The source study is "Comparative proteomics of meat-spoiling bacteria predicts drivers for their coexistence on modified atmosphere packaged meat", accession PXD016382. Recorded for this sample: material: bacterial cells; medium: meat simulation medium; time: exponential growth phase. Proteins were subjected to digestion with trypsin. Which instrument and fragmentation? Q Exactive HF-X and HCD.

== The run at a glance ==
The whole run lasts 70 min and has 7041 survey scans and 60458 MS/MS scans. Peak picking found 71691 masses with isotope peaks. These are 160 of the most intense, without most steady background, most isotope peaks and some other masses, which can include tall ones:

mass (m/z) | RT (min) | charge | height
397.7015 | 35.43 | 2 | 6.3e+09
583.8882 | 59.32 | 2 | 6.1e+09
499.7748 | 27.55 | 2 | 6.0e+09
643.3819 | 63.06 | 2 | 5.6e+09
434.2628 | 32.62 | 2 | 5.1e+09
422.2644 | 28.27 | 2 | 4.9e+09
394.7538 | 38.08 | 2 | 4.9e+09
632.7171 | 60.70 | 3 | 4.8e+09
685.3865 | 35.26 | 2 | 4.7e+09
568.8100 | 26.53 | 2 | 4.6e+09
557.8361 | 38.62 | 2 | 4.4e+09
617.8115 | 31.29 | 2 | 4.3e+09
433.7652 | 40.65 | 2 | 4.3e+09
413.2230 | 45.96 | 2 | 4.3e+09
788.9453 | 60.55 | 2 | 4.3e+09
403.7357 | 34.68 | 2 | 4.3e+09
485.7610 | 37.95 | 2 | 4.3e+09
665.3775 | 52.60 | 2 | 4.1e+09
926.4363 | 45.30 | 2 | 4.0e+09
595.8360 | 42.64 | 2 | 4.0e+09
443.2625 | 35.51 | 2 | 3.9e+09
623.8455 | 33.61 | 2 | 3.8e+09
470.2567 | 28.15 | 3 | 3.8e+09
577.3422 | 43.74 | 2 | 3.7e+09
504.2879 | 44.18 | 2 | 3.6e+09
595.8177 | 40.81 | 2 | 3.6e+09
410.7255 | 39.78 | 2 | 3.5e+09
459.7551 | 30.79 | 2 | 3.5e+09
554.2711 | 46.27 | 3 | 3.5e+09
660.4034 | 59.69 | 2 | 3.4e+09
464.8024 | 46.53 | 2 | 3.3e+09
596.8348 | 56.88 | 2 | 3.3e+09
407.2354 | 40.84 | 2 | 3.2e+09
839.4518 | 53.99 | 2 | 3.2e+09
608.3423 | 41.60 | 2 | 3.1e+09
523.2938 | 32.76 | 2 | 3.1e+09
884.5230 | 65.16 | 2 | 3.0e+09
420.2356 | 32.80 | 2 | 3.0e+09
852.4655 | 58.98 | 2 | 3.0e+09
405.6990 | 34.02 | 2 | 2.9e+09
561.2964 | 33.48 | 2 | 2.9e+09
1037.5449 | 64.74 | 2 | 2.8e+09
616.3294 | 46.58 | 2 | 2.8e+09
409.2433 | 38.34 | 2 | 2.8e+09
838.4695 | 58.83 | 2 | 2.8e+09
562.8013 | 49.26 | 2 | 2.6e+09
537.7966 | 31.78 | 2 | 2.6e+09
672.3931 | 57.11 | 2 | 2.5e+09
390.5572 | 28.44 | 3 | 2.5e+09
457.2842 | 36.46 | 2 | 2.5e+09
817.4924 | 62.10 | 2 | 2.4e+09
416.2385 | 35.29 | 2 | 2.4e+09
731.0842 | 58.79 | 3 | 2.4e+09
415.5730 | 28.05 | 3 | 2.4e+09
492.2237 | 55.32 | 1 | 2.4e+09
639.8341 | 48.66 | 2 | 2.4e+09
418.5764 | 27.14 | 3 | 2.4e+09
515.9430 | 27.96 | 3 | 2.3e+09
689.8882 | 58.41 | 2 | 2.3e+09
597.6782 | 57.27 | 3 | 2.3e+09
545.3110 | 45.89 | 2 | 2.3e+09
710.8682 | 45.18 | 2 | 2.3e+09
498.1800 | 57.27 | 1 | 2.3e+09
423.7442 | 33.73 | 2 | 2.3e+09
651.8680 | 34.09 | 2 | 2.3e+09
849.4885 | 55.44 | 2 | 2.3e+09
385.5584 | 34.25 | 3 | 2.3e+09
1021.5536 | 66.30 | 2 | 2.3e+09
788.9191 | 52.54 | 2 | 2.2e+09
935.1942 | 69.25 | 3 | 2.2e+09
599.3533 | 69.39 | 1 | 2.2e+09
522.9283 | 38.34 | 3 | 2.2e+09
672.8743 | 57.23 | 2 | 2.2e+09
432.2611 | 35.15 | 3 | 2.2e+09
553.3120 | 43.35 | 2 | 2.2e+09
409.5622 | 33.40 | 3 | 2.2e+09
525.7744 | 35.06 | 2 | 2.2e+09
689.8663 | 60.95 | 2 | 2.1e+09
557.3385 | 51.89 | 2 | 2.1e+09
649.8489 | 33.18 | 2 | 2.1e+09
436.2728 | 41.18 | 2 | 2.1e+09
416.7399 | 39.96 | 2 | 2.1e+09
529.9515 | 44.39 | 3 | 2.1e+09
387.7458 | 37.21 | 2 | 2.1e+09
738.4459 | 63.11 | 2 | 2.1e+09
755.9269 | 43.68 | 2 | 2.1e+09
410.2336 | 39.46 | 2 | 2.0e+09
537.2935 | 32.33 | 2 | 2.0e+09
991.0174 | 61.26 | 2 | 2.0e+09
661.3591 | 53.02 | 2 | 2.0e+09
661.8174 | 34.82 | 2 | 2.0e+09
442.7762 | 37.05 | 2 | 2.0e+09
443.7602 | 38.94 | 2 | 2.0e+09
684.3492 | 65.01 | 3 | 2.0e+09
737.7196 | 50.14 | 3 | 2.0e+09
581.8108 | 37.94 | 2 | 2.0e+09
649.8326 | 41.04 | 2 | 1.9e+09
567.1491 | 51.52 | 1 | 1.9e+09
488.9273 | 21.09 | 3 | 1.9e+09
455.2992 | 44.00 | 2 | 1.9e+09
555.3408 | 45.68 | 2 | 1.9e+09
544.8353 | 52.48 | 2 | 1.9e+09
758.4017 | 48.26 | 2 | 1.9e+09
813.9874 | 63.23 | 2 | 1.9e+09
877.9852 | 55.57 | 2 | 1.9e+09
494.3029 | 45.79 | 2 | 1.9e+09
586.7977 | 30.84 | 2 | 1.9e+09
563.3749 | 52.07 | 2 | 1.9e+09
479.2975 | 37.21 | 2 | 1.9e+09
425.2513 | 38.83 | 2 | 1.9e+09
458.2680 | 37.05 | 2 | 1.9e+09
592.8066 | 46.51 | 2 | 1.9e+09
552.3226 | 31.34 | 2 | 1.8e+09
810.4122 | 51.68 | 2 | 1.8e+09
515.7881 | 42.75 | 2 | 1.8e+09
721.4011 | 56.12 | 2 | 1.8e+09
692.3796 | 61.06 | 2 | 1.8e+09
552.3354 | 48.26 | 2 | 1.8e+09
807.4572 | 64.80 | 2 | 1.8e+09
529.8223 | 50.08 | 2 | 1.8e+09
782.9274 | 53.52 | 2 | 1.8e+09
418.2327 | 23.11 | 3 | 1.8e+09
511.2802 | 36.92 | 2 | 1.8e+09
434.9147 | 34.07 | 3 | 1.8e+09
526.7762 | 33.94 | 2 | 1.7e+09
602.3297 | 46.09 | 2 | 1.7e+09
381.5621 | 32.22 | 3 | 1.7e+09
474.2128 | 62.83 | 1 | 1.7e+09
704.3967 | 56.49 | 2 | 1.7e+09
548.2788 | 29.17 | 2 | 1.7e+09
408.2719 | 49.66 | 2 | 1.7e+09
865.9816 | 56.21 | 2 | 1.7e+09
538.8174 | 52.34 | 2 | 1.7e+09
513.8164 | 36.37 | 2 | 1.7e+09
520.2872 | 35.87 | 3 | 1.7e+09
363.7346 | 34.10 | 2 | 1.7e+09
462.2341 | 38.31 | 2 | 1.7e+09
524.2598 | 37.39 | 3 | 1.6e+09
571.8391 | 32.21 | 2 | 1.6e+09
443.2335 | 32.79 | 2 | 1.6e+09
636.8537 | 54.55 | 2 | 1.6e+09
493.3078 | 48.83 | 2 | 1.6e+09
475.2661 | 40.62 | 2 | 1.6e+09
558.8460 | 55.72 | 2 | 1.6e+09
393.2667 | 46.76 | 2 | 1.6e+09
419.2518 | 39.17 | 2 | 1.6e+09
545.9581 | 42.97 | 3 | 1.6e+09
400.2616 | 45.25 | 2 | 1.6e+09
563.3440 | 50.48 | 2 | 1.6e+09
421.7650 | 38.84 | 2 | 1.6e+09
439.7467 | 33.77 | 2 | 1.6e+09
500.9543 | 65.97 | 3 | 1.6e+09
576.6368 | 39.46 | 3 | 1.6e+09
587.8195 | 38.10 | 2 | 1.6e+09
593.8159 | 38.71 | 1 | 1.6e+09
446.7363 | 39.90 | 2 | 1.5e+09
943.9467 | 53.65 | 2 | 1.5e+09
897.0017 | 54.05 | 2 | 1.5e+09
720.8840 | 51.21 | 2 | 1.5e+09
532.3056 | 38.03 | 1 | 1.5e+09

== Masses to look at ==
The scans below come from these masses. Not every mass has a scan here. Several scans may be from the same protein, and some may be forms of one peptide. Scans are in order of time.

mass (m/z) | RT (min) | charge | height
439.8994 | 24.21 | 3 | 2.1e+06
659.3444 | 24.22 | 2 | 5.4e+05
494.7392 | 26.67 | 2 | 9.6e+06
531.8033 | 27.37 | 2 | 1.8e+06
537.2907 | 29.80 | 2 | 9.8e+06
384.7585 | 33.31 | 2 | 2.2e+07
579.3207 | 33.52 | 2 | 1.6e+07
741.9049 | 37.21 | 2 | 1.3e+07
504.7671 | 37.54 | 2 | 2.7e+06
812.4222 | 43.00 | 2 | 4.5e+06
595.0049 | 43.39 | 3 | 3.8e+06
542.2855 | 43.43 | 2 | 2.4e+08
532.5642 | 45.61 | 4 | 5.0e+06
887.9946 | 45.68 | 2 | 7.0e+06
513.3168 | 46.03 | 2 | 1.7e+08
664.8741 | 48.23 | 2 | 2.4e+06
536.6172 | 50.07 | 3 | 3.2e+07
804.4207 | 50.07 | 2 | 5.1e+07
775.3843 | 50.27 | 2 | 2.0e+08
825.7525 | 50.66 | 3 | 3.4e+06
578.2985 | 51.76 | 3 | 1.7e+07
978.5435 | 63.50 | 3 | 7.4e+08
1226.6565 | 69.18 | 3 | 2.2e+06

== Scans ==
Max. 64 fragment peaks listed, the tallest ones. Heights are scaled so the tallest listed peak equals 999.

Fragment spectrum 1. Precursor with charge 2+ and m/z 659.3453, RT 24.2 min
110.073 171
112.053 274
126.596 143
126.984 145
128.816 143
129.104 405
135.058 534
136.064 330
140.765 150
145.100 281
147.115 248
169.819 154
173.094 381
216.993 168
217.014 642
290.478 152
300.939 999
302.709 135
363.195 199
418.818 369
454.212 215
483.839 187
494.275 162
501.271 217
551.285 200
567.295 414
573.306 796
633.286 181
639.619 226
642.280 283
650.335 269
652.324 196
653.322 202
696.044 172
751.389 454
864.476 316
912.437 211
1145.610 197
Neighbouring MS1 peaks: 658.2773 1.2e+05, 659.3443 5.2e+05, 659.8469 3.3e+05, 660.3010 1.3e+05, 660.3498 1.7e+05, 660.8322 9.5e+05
Rank 1: TASGHLVTSTSEK
Probability correct: 99%
Peaks accounted for:
110.07,imm H
129.10,y1-H2O
145.10,a2
147.12,y1
173.09,b2
363.20,y3
454.21,b5
501.27,y9^2+
567.30,b6
573.31,y11^2+
650.34,p-H2O^2+
652.32,y6
751.39,y7
864.48,y8
1145.61,y11

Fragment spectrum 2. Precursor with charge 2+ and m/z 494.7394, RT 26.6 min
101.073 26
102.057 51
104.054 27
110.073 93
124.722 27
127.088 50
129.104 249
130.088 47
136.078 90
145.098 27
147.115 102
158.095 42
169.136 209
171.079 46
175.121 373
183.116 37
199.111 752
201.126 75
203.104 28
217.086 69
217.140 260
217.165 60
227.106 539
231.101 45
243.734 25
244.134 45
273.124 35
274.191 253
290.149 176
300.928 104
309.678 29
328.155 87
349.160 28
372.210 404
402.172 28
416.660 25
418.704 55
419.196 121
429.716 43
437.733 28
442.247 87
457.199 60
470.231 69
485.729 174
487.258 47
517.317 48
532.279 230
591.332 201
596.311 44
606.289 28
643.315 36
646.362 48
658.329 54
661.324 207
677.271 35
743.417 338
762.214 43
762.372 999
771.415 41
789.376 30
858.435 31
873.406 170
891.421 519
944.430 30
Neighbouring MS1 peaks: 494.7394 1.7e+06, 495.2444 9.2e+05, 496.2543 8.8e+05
Rank 1: PETEIEDR
Probability correct: 99%
Peaks accounted for:
102.06,imm E
158.10,y1-NH3
175.12,y1
199.11,a2
203.10,internal-ET-CO
227.11,b2
231.10,internal-ET
273.12,y2-NH3
290.15,y2
328.16,b3
419.20,y3
457.20,b4
485.73,p-H2O^2+
532.28,y4
643.32,y5-H2O
661.32,y5
762.37,y6
873.41,y7-H2O
891.42,y7

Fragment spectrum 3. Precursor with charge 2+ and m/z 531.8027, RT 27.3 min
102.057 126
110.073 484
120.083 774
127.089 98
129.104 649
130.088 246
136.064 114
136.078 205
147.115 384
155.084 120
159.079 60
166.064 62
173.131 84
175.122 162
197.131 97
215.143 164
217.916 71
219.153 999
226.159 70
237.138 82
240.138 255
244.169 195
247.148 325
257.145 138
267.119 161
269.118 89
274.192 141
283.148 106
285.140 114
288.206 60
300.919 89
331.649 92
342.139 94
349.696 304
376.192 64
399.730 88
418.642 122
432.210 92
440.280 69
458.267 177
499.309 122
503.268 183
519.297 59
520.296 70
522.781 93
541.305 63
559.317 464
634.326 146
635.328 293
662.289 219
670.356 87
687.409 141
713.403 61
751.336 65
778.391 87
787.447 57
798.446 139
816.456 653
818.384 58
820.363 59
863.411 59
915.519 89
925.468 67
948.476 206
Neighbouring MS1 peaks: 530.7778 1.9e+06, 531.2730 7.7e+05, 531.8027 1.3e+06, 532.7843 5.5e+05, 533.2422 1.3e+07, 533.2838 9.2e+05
Rank 1: FVEKPSVEK
Probability correct: 99%
Peaks accounted for:
102.06,imm E
120.08,imm F
129.10,y1-H2O
130.09,y1-NH3
147.12,y1
219.15,a2
226.16,internal-KP
247.15,b2
376.19,b3
399.73,y7-H2O^2+
458.27,y8^2+
541.31,y5-H2O
559.32,y5
670.36,b6-H2O
687.41,y6
787.45,b7
798.45,y7-H2O
816.46,y7
915.52,y8

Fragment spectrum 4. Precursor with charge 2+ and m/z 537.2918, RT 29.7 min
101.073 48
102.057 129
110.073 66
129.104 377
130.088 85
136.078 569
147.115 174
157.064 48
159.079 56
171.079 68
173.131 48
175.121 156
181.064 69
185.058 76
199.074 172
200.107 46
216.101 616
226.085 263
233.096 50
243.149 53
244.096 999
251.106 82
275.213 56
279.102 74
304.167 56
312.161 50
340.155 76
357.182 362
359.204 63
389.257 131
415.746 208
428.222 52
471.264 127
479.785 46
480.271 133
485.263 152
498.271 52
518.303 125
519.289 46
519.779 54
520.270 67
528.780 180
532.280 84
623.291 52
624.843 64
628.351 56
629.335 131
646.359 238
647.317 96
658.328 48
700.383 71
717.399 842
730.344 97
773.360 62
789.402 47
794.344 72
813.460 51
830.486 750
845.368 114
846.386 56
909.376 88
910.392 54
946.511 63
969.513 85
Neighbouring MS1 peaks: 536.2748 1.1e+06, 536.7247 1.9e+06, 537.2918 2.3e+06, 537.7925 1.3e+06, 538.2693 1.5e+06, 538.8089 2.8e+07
Rank 1: NELAQENKK
Probability correct: 99%
Peaks accounted for:
101.07,imm Q
102.06,imm E
129.10,y1-H2O
130.09,y1-NH3
147.12,y1
200.11,internal-AQ
216.10,a2
226.09,b2-H2O
243.15,internal-NK
244.10,b2
275.21,y2
340.16,b3-NH3
357.18,b3
359.20,y6^2+
389.26,y3
415.75,y7^2+
428.22,b4
471.26,y8-H2O^2+
480.27,y8^2+
518.30,y4
528.78,p-NH3^2+
628.35,y5-H2O
629.34,y5-NH3
646.36,y5
717.40,y6
813.46,y7-NH3
830.49,y7

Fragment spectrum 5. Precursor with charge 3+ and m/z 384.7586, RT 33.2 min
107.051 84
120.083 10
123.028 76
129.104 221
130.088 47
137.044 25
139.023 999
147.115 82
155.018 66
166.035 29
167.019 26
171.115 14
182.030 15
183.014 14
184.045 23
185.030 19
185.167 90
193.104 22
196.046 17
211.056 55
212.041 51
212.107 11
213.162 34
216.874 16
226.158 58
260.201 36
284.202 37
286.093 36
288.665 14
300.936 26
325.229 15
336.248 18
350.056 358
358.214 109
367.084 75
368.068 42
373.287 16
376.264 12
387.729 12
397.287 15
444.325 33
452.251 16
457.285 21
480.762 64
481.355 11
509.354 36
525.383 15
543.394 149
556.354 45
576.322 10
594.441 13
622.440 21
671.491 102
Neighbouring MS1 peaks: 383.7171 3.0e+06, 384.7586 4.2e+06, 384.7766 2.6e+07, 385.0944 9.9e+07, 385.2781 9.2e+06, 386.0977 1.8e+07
Rank 1: no confident match

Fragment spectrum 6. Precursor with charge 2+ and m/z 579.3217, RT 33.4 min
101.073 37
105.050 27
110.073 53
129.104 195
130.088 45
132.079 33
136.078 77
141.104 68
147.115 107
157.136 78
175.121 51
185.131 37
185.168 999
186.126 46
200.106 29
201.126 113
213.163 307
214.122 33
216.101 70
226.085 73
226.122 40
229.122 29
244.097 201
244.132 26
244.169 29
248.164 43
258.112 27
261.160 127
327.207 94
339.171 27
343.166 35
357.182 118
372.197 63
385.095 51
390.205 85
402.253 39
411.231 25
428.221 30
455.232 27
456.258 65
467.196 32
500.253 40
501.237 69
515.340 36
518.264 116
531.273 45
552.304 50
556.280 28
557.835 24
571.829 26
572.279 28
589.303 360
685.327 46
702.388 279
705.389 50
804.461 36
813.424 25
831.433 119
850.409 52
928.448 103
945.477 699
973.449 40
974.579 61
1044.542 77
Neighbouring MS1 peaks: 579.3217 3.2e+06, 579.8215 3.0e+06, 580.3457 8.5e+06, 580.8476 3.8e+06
Rank 1: LVNELAQENK
Probability correct: 99%
Peaks accounted for:
101.07,imm Q
129.10,y1-H2O
130.09,y1-NH3
147.12,y1
157.14,internal-LA-CO
185.13,internal-LA
185.17,a2
186.13,internal-VN-CO
200.11,internal-AQ
213.16,b2
214.12,internal-VN
216.10,internal-NE-CO
226.09,internal-NE-H2O
244.10,internal-NE
244.13,y2-NH3
258.11,internal-QE
261.16,y2
327.21,b3
339.17,internal-NEL-H2O
343.17,internal-VNE
357.18,internal-NEL
372.20,y3-H2O
390.21,y3
428.22,internal-NELA
500.25,y4-H2O
501.24,y4-NH3
518.26,y4
572.28,y5-NH3
589.30,y5
702.39,y6
813.42,y7-H2O
831.43,y7
928.45,y8-NH3
945.48,y8
1044.54,y9

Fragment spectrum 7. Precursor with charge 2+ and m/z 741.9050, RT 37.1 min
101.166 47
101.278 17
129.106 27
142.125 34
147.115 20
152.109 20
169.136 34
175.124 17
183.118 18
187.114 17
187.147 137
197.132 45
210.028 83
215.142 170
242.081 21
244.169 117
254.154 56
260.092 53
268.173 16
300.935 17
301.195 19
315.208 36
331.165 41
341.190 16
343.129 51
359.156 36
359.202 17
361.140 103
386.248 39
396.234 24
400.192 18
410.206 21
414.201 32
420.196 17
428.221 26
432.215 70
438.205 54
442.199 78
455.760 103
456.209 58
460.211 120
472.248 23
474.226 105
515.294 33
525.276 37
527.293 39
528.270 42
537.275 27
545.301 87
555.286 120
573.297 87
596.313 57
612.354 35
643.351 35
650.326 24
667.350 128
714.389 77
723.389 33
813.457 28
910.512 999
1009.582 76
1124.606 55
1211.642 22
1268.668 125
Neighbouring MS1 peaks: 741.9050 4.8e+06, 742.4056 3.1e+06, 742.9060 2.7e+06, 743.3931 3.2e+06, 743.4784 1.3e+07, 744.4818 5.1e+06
Rank 1: LTGSDVPVAQEAAPK
Probability correct: 99%
Peaks accounted for:
147.12,y1
187.15,a2
197.13,b2-H2O
215.14,b2
242.08,internal-GSD-H2O
244.17,y2
254.15,b3-H2O
260.09,internal-GSD
315.21,y3
341.19,b4-H2O
359.20,b4
361.14,internal-TGSD
386.25,y4
428.22,internal-VAQE
455.76,y9^2+
474.23,b5
515.29,y5
525.28,internal-PVAQE
545.30,a6
555.29,b6-H2O
573.30,b6
596.31,internal-PVAQEA
643.35,y6
714.39,y7
813.46,y8
910.51,y9
1009.58,y10
1124.61,y11
1211.64,y12
1268.67,y13

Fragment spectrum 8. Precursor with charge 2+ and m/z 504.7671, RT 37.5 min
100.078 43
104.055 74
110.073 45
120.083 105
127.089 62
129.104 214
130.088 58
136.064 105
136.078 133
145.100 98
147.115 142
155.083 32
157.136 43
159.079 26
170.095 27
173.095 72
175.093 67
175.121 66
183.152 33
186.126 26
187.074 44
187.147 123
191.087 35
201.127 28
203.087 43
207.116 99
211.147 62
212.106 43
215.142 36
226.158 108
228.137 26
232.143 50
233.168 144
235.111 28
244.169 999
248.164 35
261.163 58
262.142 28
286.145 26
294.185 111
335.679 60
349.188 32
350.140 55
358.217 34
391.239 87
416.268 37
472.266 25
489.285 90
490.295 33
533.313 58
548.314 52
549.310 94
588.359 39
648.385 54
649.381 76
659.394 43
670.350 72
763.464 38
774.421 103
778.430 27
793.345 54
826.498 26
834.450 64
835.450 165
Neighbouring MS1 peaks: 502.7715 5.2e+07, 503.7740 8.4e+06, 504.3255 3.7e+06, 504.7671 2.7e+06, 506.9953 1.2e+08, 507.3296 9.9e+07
Rank 1: AYDAVSLGGR
Probability correct: 70%
Close rivals: none of these (30%)
Peaks accounted for:
136.08,imm Y
175.12,y1
207.12,a2
232.14,y2
235.11,b2
350.14,b3
489.29,y5
588.36,y6
659.39,y7
774.42,y8

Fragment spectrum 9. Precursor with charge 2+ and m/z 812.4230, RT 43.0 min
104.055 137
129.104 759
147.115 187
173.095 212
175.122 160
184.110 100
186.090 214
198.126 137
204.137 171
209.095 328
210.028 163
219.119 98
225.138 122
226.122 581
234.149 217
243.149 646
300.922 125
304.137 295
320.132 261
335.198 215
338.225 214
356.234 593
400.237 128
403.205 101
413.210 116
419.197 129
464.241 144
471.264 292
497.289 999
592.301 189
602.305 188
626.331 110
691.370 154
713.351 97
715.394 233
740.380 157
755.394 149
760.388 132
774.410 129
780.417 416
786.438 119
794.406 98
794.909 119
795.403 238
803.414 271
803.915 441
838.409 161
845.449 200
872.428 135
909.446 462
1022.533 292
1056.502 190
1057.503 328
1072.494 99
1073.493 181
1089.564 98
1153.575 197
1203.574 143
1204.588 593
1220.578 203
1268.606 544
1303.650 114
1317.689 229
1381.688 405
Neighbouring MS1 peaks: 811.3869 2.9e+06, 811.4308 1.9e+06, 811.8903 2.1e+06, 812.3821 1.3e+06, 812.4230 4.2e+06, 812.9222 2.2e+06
Rank 1: NKLDMLAM(+15.99)VQETSK
Probability correct: 99%
Peaks accounted for:
104.06,imm M
129.10,y1-H2O
147.12,y1
225.14,b2-H2O
226.12,b2-NH3
234.15,y2
243.15,b2
335.20,y3
338.23,b3-H2O
356.23,b3
464.24,y4
471.26,b4
592.30,y5
602.31,b5
691.37,y6
715.39,b6
755.39,y13^2+
774.41,y7-CH4SO
780.42,p-CH4SO^2+
803.41,p-H2O^2+
803.92,p-NH3^2+
838.41,y7
845.45,y8-CH4SO
909.45,y8
1022.53,y9
1153.58,y10
1268.61,y11
1317.69,y12-CH4SO
1381.69,y12
Probably co-isolated: TAM(+15.99)VFGQMNEPPGAR (2+), giving b2 173.10, y1 175.12, b3 320.13, y4 400.24, y5 497.29, y6 626.33, y7 740.38, y10 1056.50, y11 1203.57

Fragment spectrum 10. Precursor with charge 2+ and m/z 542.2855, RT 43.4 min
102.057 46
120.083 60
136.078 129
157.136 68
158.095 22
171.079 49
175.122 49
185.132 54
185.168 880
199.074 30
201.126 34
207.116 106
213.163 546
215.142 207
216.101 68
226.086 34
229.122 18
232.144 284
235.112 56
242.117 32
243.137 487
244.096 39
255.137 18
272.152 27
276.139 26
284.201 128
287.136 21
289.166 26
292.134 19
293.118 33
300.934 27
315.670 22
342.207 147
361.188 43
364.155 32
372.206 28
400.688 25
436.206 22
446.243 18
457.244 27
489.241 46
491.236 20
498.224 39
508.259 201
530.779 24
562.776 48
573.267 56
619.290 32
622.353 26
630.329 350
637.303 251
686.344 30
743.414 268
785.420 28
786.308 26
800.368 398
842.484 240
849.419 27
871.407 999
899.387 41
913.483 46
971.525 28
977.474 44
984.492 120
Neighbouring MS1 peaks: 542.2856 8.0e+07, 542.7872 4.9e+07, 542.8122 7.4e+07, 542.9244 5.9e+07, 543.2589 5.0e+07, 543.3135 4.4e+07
Rank 1: VLAYEFEGR
Probability correct: 99%
Peaks accounted for:
102.06,imm E
120.08,imm F
136.08,imm Y
157.14,internal-LA-CO
158.10,y1-NH3
175.12,y1
185.13,internal-LA
185.17,a2
207.12,internal-AY-CO
213.16,b2
232.14,y2
235.11,internal-AY
284.20,b3
293.12,internal-YE
361.19,y3
364.16,internal-AYE
400.69,y6^2+
436.21,y7^2+
491.24,y4-NH3
508.26,y4
619.29,y5-H2O
637.30,y5
800.37,y6
871.41,y7
984.49,y8
Probably co-isolated: LEVISPVDGR (2+), giving b2 243.14, b3 342.21, y4 446.24, y6 630.33, y7 743.41, y8 842.48, y9 971.53

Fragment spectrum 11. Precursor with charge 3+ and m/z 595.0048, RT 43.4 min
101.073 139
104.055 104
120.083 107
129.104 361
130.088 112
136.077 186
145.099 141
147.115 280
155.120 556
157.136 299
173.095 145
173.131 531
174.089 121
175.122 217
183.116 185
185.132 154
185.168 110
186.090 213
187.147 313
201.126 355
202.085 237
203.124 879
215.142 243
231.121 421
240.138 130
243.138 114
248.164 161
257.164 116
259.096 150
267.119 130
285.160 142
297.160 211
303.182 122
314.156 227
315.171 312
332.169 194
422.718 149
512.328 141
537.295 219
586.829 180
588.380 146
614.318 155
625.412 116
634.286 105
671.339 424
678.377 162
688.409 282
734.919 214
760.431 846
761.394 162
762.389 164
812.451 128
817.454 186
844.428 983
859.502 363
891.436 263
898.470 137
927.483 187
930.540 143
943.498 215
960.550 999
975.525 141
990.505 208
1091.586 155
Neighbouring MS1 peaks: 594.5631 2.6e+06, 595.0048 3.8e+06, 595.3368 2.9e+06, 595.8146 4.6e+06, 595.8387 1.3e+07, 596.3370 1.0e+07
Rank 1: NSIIGVQKVPLEDTNR
Probability correct: 90%
Peaks accounted for:
101.07,imm Q
174.09,a2
175.12,y1
202.09,b2
297.16,b3-H2O
315.17,b3
422.72,y7^2+
634.29,y5
678.38,y12^2+
734.92,y13^2+
844.43,y7
943.50,y8
Probably co-isolated: VMTVGDTQLVK (2+), giving y1 147.12, b2 231.12, b3 332.17, y5 588.38, y7 760.43, y8 859.50, y9 960.55, y10 1091.59

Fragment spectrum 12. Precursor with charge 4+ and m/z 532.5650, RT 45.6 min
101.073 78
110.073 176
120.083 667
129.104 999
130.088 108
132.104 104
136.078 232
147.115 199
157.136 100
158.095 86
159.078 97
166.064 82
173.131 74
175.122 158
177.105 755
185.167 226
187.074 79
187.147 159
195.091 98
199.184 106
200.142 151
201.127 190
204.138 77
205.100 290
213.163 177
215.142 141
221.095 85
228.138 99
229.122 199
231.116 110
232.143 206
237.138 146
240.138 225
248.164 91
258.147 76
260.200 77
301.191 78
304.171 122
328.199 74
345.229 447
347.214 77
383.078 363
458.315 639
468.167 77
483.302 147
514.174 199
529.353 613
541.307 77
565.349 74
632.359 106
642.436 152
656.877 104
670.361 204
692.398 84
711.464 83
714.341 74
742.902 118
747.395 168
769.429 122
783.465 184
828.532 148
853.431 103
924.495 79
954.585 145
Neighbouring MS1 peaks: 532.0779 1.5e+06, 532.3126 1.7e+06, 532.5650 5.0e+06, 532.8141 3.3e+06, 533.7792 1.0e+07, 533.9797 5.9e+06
Rank 1: GFVEKPSVEKAPSQLAILGR as its M+1 isotope
Probability correct: 99%
Peaks accounted for:
101.07,imm Q
120.08,imm F
158.10,y1-NH3
175.12,y1
177.11,a2
200.14,internal-KA
201.13,internal-VE-CO
205.10,b2
229.12,internal-VE
232.14,y2
240.14,internal-EK-H2O
258.15,internal-EK
304.17,b3
328.20,y3-NH3
345.23,y3
458.32,y4
529.35,y5
541.31,internal-PSVEK
565.35,y16^3+
642.44,y6
670.36,b13-NH3^2+
742.90,b14^2+
783.47,y15^2+
954.59,y9

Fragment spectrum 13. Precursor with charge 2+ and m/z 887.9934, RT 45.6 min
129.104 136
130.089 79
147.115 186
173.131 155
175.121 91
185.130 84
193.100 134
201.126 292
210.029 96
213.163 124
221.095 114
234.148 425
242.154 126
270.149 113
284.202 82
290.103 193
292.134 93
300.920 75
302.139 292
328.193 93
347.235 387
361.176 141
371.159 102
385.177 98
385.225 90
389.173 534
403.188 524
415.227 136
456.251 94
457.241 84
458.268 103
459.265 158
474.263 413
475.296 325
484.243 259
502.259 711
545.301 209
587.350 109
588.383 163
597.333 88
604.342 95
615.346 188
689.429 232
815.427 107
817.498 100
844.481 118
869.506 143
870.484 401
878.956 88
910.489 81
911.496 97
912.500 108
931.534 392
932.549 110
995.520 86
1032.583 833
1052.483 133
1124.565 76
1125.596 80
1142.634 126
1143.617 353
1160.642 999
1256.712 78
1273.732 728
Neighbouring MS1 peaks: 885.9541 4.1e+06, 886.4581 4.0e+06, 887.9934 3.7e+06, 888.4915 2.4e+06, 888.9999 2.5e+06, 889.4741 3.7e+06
Rank 1: LSSDVIQTNQTLQLSK
Probability correct: 99%
Peaks accounted for:
129.10,y1-H2O
130.09,y1-NH3
147.12,y1
173.13,a2
201.13,b2
213.16,internal-VI
234.15,y2
242.15,internal-IQ
270.15,b3-H2O
290.10,internal-SSD
302.14,internal-SDV
328.19,internal-DVI
347.24,y3
385.18,b4-H2O
389.17,internal-SSDV
403.19,b4
415.23,internal-SDVI
456.25,internal-DVIQ
458.27,y4-NH3
474.26,a5
475.30,y4
484.24,b5-H2O
502.26,b5
587.35,a6
588.38,y5
597.33,b6-H2O
615.35,b6
689.43,y6
817.50,y7
931.53,y8
1032.58,y9
1142.63,y10-H2O
1143.62,y10-NH3
1160.64,y10
1256.71,y11-NH3
1273.73,y11

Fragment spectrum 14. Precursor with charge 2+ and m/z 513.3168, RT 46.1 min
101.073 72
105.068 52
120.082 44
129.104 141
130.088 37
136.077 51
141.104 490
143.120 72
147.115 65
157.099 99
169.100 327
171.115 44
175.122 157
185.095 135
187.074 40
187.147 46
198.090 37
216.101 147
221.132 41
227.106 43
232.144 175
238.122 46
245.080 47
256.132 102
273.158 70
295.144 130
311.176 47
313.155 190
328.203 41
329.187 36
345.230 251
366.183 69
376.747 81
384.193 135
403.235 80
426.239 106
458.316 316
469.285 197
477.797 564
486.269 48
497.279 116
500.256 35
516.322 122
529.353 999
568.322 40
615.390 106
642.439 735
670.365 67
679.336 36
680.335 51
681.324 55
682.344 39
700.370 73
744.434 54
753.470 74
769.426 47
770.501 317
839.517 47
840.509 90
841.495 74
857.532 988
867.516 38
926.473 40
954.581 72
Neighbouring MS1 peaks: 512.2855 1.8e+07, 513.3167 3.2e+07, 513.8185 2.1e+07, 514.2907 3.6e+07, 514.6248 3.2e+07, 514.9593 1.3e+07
Rank 1: APSQLAILGR
Probability correct: 99%
Peaks accounted for:
101.07,imm Q
141.10,a2
143.12,internal-LG-CO
157.10,internal-PS-CO
169.10,b2
171.12,internal-LG
175.12,y1
185.10,internal-PS
198.09,internal-SQ-H2O
216.10,internal-SQ
232.14,y2
238.12,b3-H2O
256.13,b3
295.14,internal-PSQ-H2O
311.18,internal-SQL-H2O
313.16,internal-PSQ
328.20,y3-NH3
329.19,internal-SQL
345.23,y3
366.18,b4-H2O
384.19,b4
426.24,internal-PSQL
458.32,y4
469.29,y9-NH3^2+
477.80,y9^2+
497.28,b5
529.35,y5
568.32,b6
642.44,y6
753.47,y7-NH3
770.50,y7
839.52,y8-H2O
840.51,y8-NH3
857.53,y8
954.58,y9
Probably co-isolated: SKGNVVDPEVLIDR (3+), giving b3 273.16, y3 403.24, y4 516.32, y5 615.39, b7 700.37, y6 744.43, y7 841.50, b9 926.47

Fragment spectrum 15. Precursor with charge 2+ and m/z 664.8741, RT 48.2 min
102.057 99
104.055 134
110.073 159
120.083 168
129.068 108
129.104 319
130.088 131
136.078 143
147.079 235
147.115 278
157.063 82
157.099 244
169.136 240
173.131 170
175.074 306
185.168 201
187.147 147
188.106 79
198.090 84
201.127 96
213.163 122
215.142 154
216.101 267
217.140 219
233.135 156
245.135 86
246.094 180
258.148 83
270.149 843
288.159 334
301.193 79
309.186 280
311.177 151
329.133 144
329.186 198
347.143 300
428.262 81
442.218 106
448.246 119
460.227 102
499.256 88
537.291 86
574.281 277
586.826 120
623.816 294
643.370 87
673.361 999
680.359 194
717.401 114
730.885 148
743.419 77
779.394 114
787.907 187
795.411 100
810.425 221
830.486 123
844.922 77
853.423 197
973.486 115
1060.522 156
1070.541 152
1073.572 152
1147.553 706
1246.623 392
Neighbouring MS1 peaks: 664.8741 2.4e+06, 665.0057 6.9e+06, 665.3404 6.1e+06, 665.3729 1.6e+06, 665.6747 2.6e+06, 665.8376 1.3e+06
Rank 1: (+43.01)-LVNELAQENKK
Probability correct: 40%
Close rivals: none of these (60%)
Peaks accounted for:
102.06,imm E
129.10,a1
130.09,y1-NH3
147.12,y1
157.10,b1
499.26,b4
537.29,y9^2+
586.83,y10^2+
717.40,y6
830.49,y7
1073.57,y9

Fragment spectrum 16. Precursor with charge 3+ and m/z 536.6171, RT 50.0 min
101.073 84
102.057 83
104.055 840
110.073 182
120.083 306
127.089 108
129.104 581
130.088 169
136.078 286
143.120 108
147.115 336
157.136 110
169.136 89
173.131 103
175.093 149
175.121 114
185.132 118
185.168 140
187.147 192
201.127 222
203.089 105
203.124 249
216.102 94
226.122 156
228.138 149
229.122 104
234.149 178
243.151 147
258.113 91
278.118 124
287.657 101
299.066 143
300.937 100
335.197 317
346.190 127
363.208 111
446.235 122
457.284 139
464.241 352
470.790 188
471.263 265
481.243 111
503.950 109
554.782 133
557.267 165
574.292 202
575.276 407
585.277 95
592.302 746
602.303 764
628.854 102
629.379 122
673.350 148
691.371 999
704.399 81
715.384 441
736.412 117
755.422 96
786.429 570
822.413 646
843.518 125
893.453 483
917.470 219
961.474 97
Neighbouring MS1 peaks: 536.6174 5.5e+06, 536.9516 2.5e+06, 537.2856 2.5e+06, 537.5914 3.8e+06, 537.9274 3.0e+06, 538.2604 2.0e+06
Compared with scan 9, this peptide measures about 16.00 Da lighter. Recurring here: scan 9's b5, b6, y1, y2, y3, y4, y5 and y6. Moved by the same mass: that scan's y7 to 822.41, y8 to 893.45.
Rank 1: NKLDMLAMVQETSK
Probability correct: 99%
Peaks accounted for:
101.07,imm Q
102.06,imm E
104.06,imm M
129.10,y1-H2O
130.09,y1-NH3
147.12,y1
157.14,internal-LA-CO
175.09,internal-AM-CO
185.13,internal-LA
201.13,internal-LD-CO
203.09,internal-AM
226.12,b2-NH3
228.14,internal-VQ
229.12,internal-LD
234.15,y2
243.15,b2
258.11,internal-QE
335.20,y3
346.19,y6^2+
446.24,y4-H2O
464.24,y4
471.26,b4
574.29,y5-H2O
575.28,y5-NH3
585.28,b5-NH3
592.30,y5
602.30,b5
691.37,y6
715.38,b6
786.43,b7
822.41,y7
893.45,y8
917.47,b8

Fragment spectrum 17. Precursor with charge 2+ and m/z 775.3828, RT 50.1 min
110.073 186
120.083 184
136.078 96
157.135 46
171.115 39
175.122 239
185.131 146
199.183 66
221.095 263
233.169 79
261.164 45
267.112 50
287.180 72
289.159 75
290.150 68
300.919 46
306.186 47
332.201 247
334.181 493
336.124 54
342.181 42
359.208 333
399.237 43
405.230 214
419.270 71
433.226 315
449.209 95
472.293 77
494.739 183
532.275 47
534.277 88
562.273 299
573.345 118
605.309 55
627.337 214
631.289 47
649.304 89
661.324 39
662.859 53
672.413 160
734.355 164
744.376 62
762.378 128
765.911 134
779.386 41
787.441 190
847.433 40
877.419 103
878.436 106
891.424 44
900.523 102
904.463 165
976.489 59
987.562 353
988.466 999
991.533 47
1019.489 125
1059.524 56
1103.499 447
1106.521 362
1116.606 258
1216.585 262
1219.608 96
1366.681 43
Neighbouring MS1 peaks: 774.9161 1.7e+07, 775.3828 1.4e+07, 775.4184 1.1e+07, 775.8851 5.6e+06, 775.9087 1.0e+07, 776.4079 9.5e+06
Compared with scan 2, this peptide measures about 561.29 Da heavier. The peaks in common include scan 2's y1, y2, y4, y5, y6 and y7.
Rank 1: YGIIDPETEIEDR
Probability correct: 99%
Peaks accounted for:
136.08,imm Y
175.12,y1
221.10,b2
290.15,y2
306.19,a3
334.18,b3
494.74,y8^2+
532.28,y4
661.32,y5
762.38,y6
891.42,y7
988.47,y8
1103.50,y9
1216.59,y10
Probably co-isolated: IAFLSDGIENTNTR (2+), giving b2 185.13, b3 332.20, y5 605.31, y6 734.36, y7 847.43, y8 904.46, y9 1019.49, y10 1106.52, y11 1219.61, y12 1366.68

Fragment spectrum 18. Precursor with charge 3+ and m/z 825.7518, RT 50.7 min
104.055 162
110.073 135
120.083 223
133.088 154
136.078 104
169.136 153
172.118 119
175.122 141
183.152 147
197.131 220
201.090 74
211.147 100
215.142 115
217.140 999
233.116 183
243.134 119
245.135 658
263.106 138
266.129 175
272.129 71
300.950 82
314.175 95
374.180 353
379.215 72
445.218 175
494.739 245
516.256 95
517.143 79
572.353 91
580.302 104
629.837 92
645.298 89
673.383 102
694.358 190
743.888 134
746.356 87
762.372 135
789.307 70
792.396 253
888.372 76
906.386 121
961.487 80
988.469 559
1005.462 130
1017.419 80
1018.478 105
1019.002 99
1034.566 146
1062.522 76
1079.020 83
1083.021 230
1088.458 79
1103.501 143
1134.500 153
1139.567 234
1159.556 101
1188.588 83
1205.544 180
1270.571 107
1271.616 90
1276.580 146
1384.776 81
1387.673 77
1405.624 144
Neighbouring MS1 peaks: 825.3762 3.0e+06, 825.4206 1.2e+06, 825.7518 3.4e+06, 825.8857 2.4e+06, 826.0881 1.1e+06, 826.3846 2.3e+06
Rank 1: VPLEDTNRYGIIDPETEIEDR as its M+1 isotope
Probability correct: 90%
Peaks accounted for:
136.08,imm Y
169.14,a2
175.12,y1
197.13,b2
494.74,y8^2+
629.84,b11^2+
743.89,b13^2+
762.37,y6
792.40,y20^3+
988.47,y8
1018.48,y17^2+
1083.02,y18^2+
1103.50,y9
1139.57,y19^2+

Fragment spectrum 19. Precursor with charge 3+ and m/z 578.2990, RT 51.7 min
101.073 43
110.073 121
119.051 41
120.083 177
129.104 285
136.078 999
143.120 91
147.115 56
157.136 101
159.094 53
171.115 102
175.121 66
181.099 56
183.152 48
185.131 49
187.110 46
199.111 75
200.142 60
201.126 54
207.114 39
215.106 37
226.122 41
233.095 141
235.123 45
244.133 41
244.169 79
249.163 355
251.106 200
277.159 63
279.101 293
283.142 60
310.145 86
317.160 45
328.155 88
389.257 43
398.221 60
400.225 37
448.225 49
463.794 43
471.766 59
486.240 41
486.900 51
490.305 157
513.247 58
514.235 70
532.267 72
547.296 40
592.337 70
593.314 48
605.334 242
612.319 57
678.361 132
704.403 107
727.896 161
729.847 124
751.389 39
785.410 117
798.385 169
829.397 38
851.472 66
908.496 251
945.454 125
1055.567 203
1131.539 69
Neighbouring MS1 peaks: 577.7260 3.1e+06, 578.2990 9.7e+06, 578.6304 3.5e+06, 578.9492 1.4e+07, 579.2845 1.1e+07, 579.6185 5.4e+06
Rank 1: YDVGDKFGFVDTTLR
Probability correct: 99%
Peaks accounted for:
120.08,imm F
136.08,imm Y
175.12,y1
187.11,internal-DV-CO
215.11,internal-DV
244.13,internal-DK
251.11,a2
279.10,b2
389.26,y3
400.23,internal-VGDK
448.23,internal-GDKF
490.31,y4
592.34,y10^2+
605.33,y5
678.36,y12^2+
704.40,y6
727.90,y13^2+
785.41,y14^2+
851.47,y7
908.50,y8
1055.57,y9
Probably co-isolated: IYPTEWFGEVDNHK (3+), giving y1 147.12, b2 277.16, y3 398.22, y4 513.25, y5 612.32, y7 798.39, y8 945.45, y9 1131.54

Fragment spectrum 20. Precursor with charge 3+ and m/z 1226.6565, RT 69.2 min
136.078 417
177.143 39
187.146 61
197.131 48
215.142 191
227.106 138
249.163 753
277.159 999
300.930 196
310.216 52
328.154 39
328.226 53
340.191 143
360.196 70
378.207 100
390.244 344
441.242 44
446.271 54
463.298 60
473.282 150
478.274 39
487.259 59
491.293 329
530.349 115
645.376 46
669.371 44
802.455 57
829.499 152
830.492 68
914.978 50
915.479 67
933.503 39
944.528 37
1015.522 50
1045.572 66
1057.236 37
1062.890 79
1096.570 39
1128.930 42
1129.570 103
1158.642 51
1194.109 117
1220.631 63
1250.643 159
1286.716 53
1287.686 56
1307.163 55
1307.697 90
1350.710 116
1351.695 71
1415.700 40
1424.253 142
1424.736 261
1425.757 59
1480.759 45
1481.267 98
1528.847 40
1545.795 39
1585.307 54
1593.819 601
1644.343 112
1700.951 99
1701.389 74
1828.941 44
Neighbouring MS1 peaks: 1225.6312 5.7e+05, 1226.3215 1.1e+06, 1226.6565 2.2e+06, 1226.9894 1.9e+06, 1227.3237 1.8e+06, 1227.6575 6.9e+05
Rank 1: YLLTPEIFSLLETQEAGAGDEIQLTDAIDRLNK as its M+1 isotope
Probability correct: 99%
Peaks accounted for:
136.08,imm Y
187.15,internal-LT-CO
197.13,internal-LT-H2O
215.14,internal-LT
227.11,internal-PE
249.16,a2
277.16,b2
310.22,internal-LLT-H2O
328.15,internal-TPE
328.23,internal-LLT
340.19,internal-PEI
390.24,b3
463.30,a4
473.28,b4-H2O
487.26,internal-PEIF
491.29,b4
530.35,y4
645.38,y5
829.50,y7
914.98,y17^2+
915.48,y17^2+ isotope
944.53,y8
1045.57,y9
1096.57,y30^3+
1129.57,y21^2+
1158.64,y10
1194.11,y22^2+
1220.63,p-NH3^3+
1250.64,y23^2+
1286.72,y11
1307.16,y24^2+
1350.71,y25^2+
1415.70,y26-NH3^2+
1424.25,y26^2+
1480.76,y27^2+
1481.27,y27^2+ isotope
1528.85,y13
1585.31,y29-NH3^2+
1593.82,y29^2+
1644.34,y30^2+
1828.94,y17

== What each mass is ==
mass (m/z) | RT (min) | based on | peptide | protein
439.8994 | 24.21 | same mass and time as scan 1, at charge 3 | TASGHLVTSTSEK | LysM domain-containing protein (A0A291BWQ8)
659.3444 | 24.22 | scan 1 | TASGHLVTSTSEK | LysM domain-containing protein (A0A291BWQ8)
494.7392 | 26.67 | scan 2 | PETEIEDR | galU
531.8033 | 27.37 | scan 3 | FVEKPSVEK | galU
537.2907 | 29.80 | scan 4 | NELAQENKK | galU
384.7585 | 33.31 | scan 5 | not assigned | -
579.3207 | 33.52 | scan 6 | LVNELAQENK | galU
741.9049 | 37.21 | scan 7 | LTGSDVPVAQEAAPK | LysM domain-containing protein (A0A291BWQ8)
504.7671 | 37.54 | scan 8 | AYDAVSLGGR (uncertain) | LysM domain-containing protein (A0A291BWQ8), if the peptide is right
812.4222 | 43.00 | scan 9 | NKLDMLAM(+15.99)VQETSK | galU
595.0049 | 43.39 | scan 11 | NSIIGVQKVPLEDTNR | galU
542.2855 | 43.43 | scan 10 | VLAYEFEGR | galU
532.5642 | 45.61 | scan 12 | GFVEKPSVEKAPSQLAILGR as its M+1 isotope | galU
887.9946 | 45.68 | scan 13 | LSSDVIQTNQTLQLSK | LysM domain-containing protein (A0A291BWQ8)
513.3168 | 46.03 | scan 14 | APSQLAILGR | galU
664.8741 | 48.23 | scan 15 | (+43.01)-LVNELAQENKK (only a guess) | galU, if the peptide is right
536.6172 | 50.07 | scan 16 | NKLDMLAMVQETSK | galU
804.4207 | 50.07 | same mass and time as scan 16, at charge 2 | NKLDMLAMVQETSK | galU
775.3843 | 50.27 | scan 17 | YGIIDPETEIEDR | galU
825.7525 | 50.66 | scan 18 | VPLEDTNRYGIIDPETEIEDR as its M+1 isotope | galU
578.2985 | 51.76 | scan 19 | YDVGDKFGFVDTTLR | galU
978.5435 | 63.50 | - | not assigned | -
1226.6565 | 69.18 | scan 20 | YLLTPEIFSLLETQEAGAGDEIQLTDAIDRLNK as its M+1 isotope | galU

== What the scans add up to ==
- Scans 1, 7 and 13: 3 peptides of LysM domain-containing protein (CNY62_04205, A0A291BWQ8). These scans cover residues 59-74, 120-134 and 208-220 of its 279 residues. Scan 8 may belong here too.
- Scans 2, 3, 4, 6, 9, 10, 11, 12, 14, 16, 17, 18, 19 and 20: 13 peptides of UTP--glucose-1-phosphate uridylyltransferase (galU, A0A1D2LPG8). These scans cover residues 81-94, 152-180, 186-238, 242-250, 252-266 and 281-291 of its 291 residues. Scan 15 may belong here too.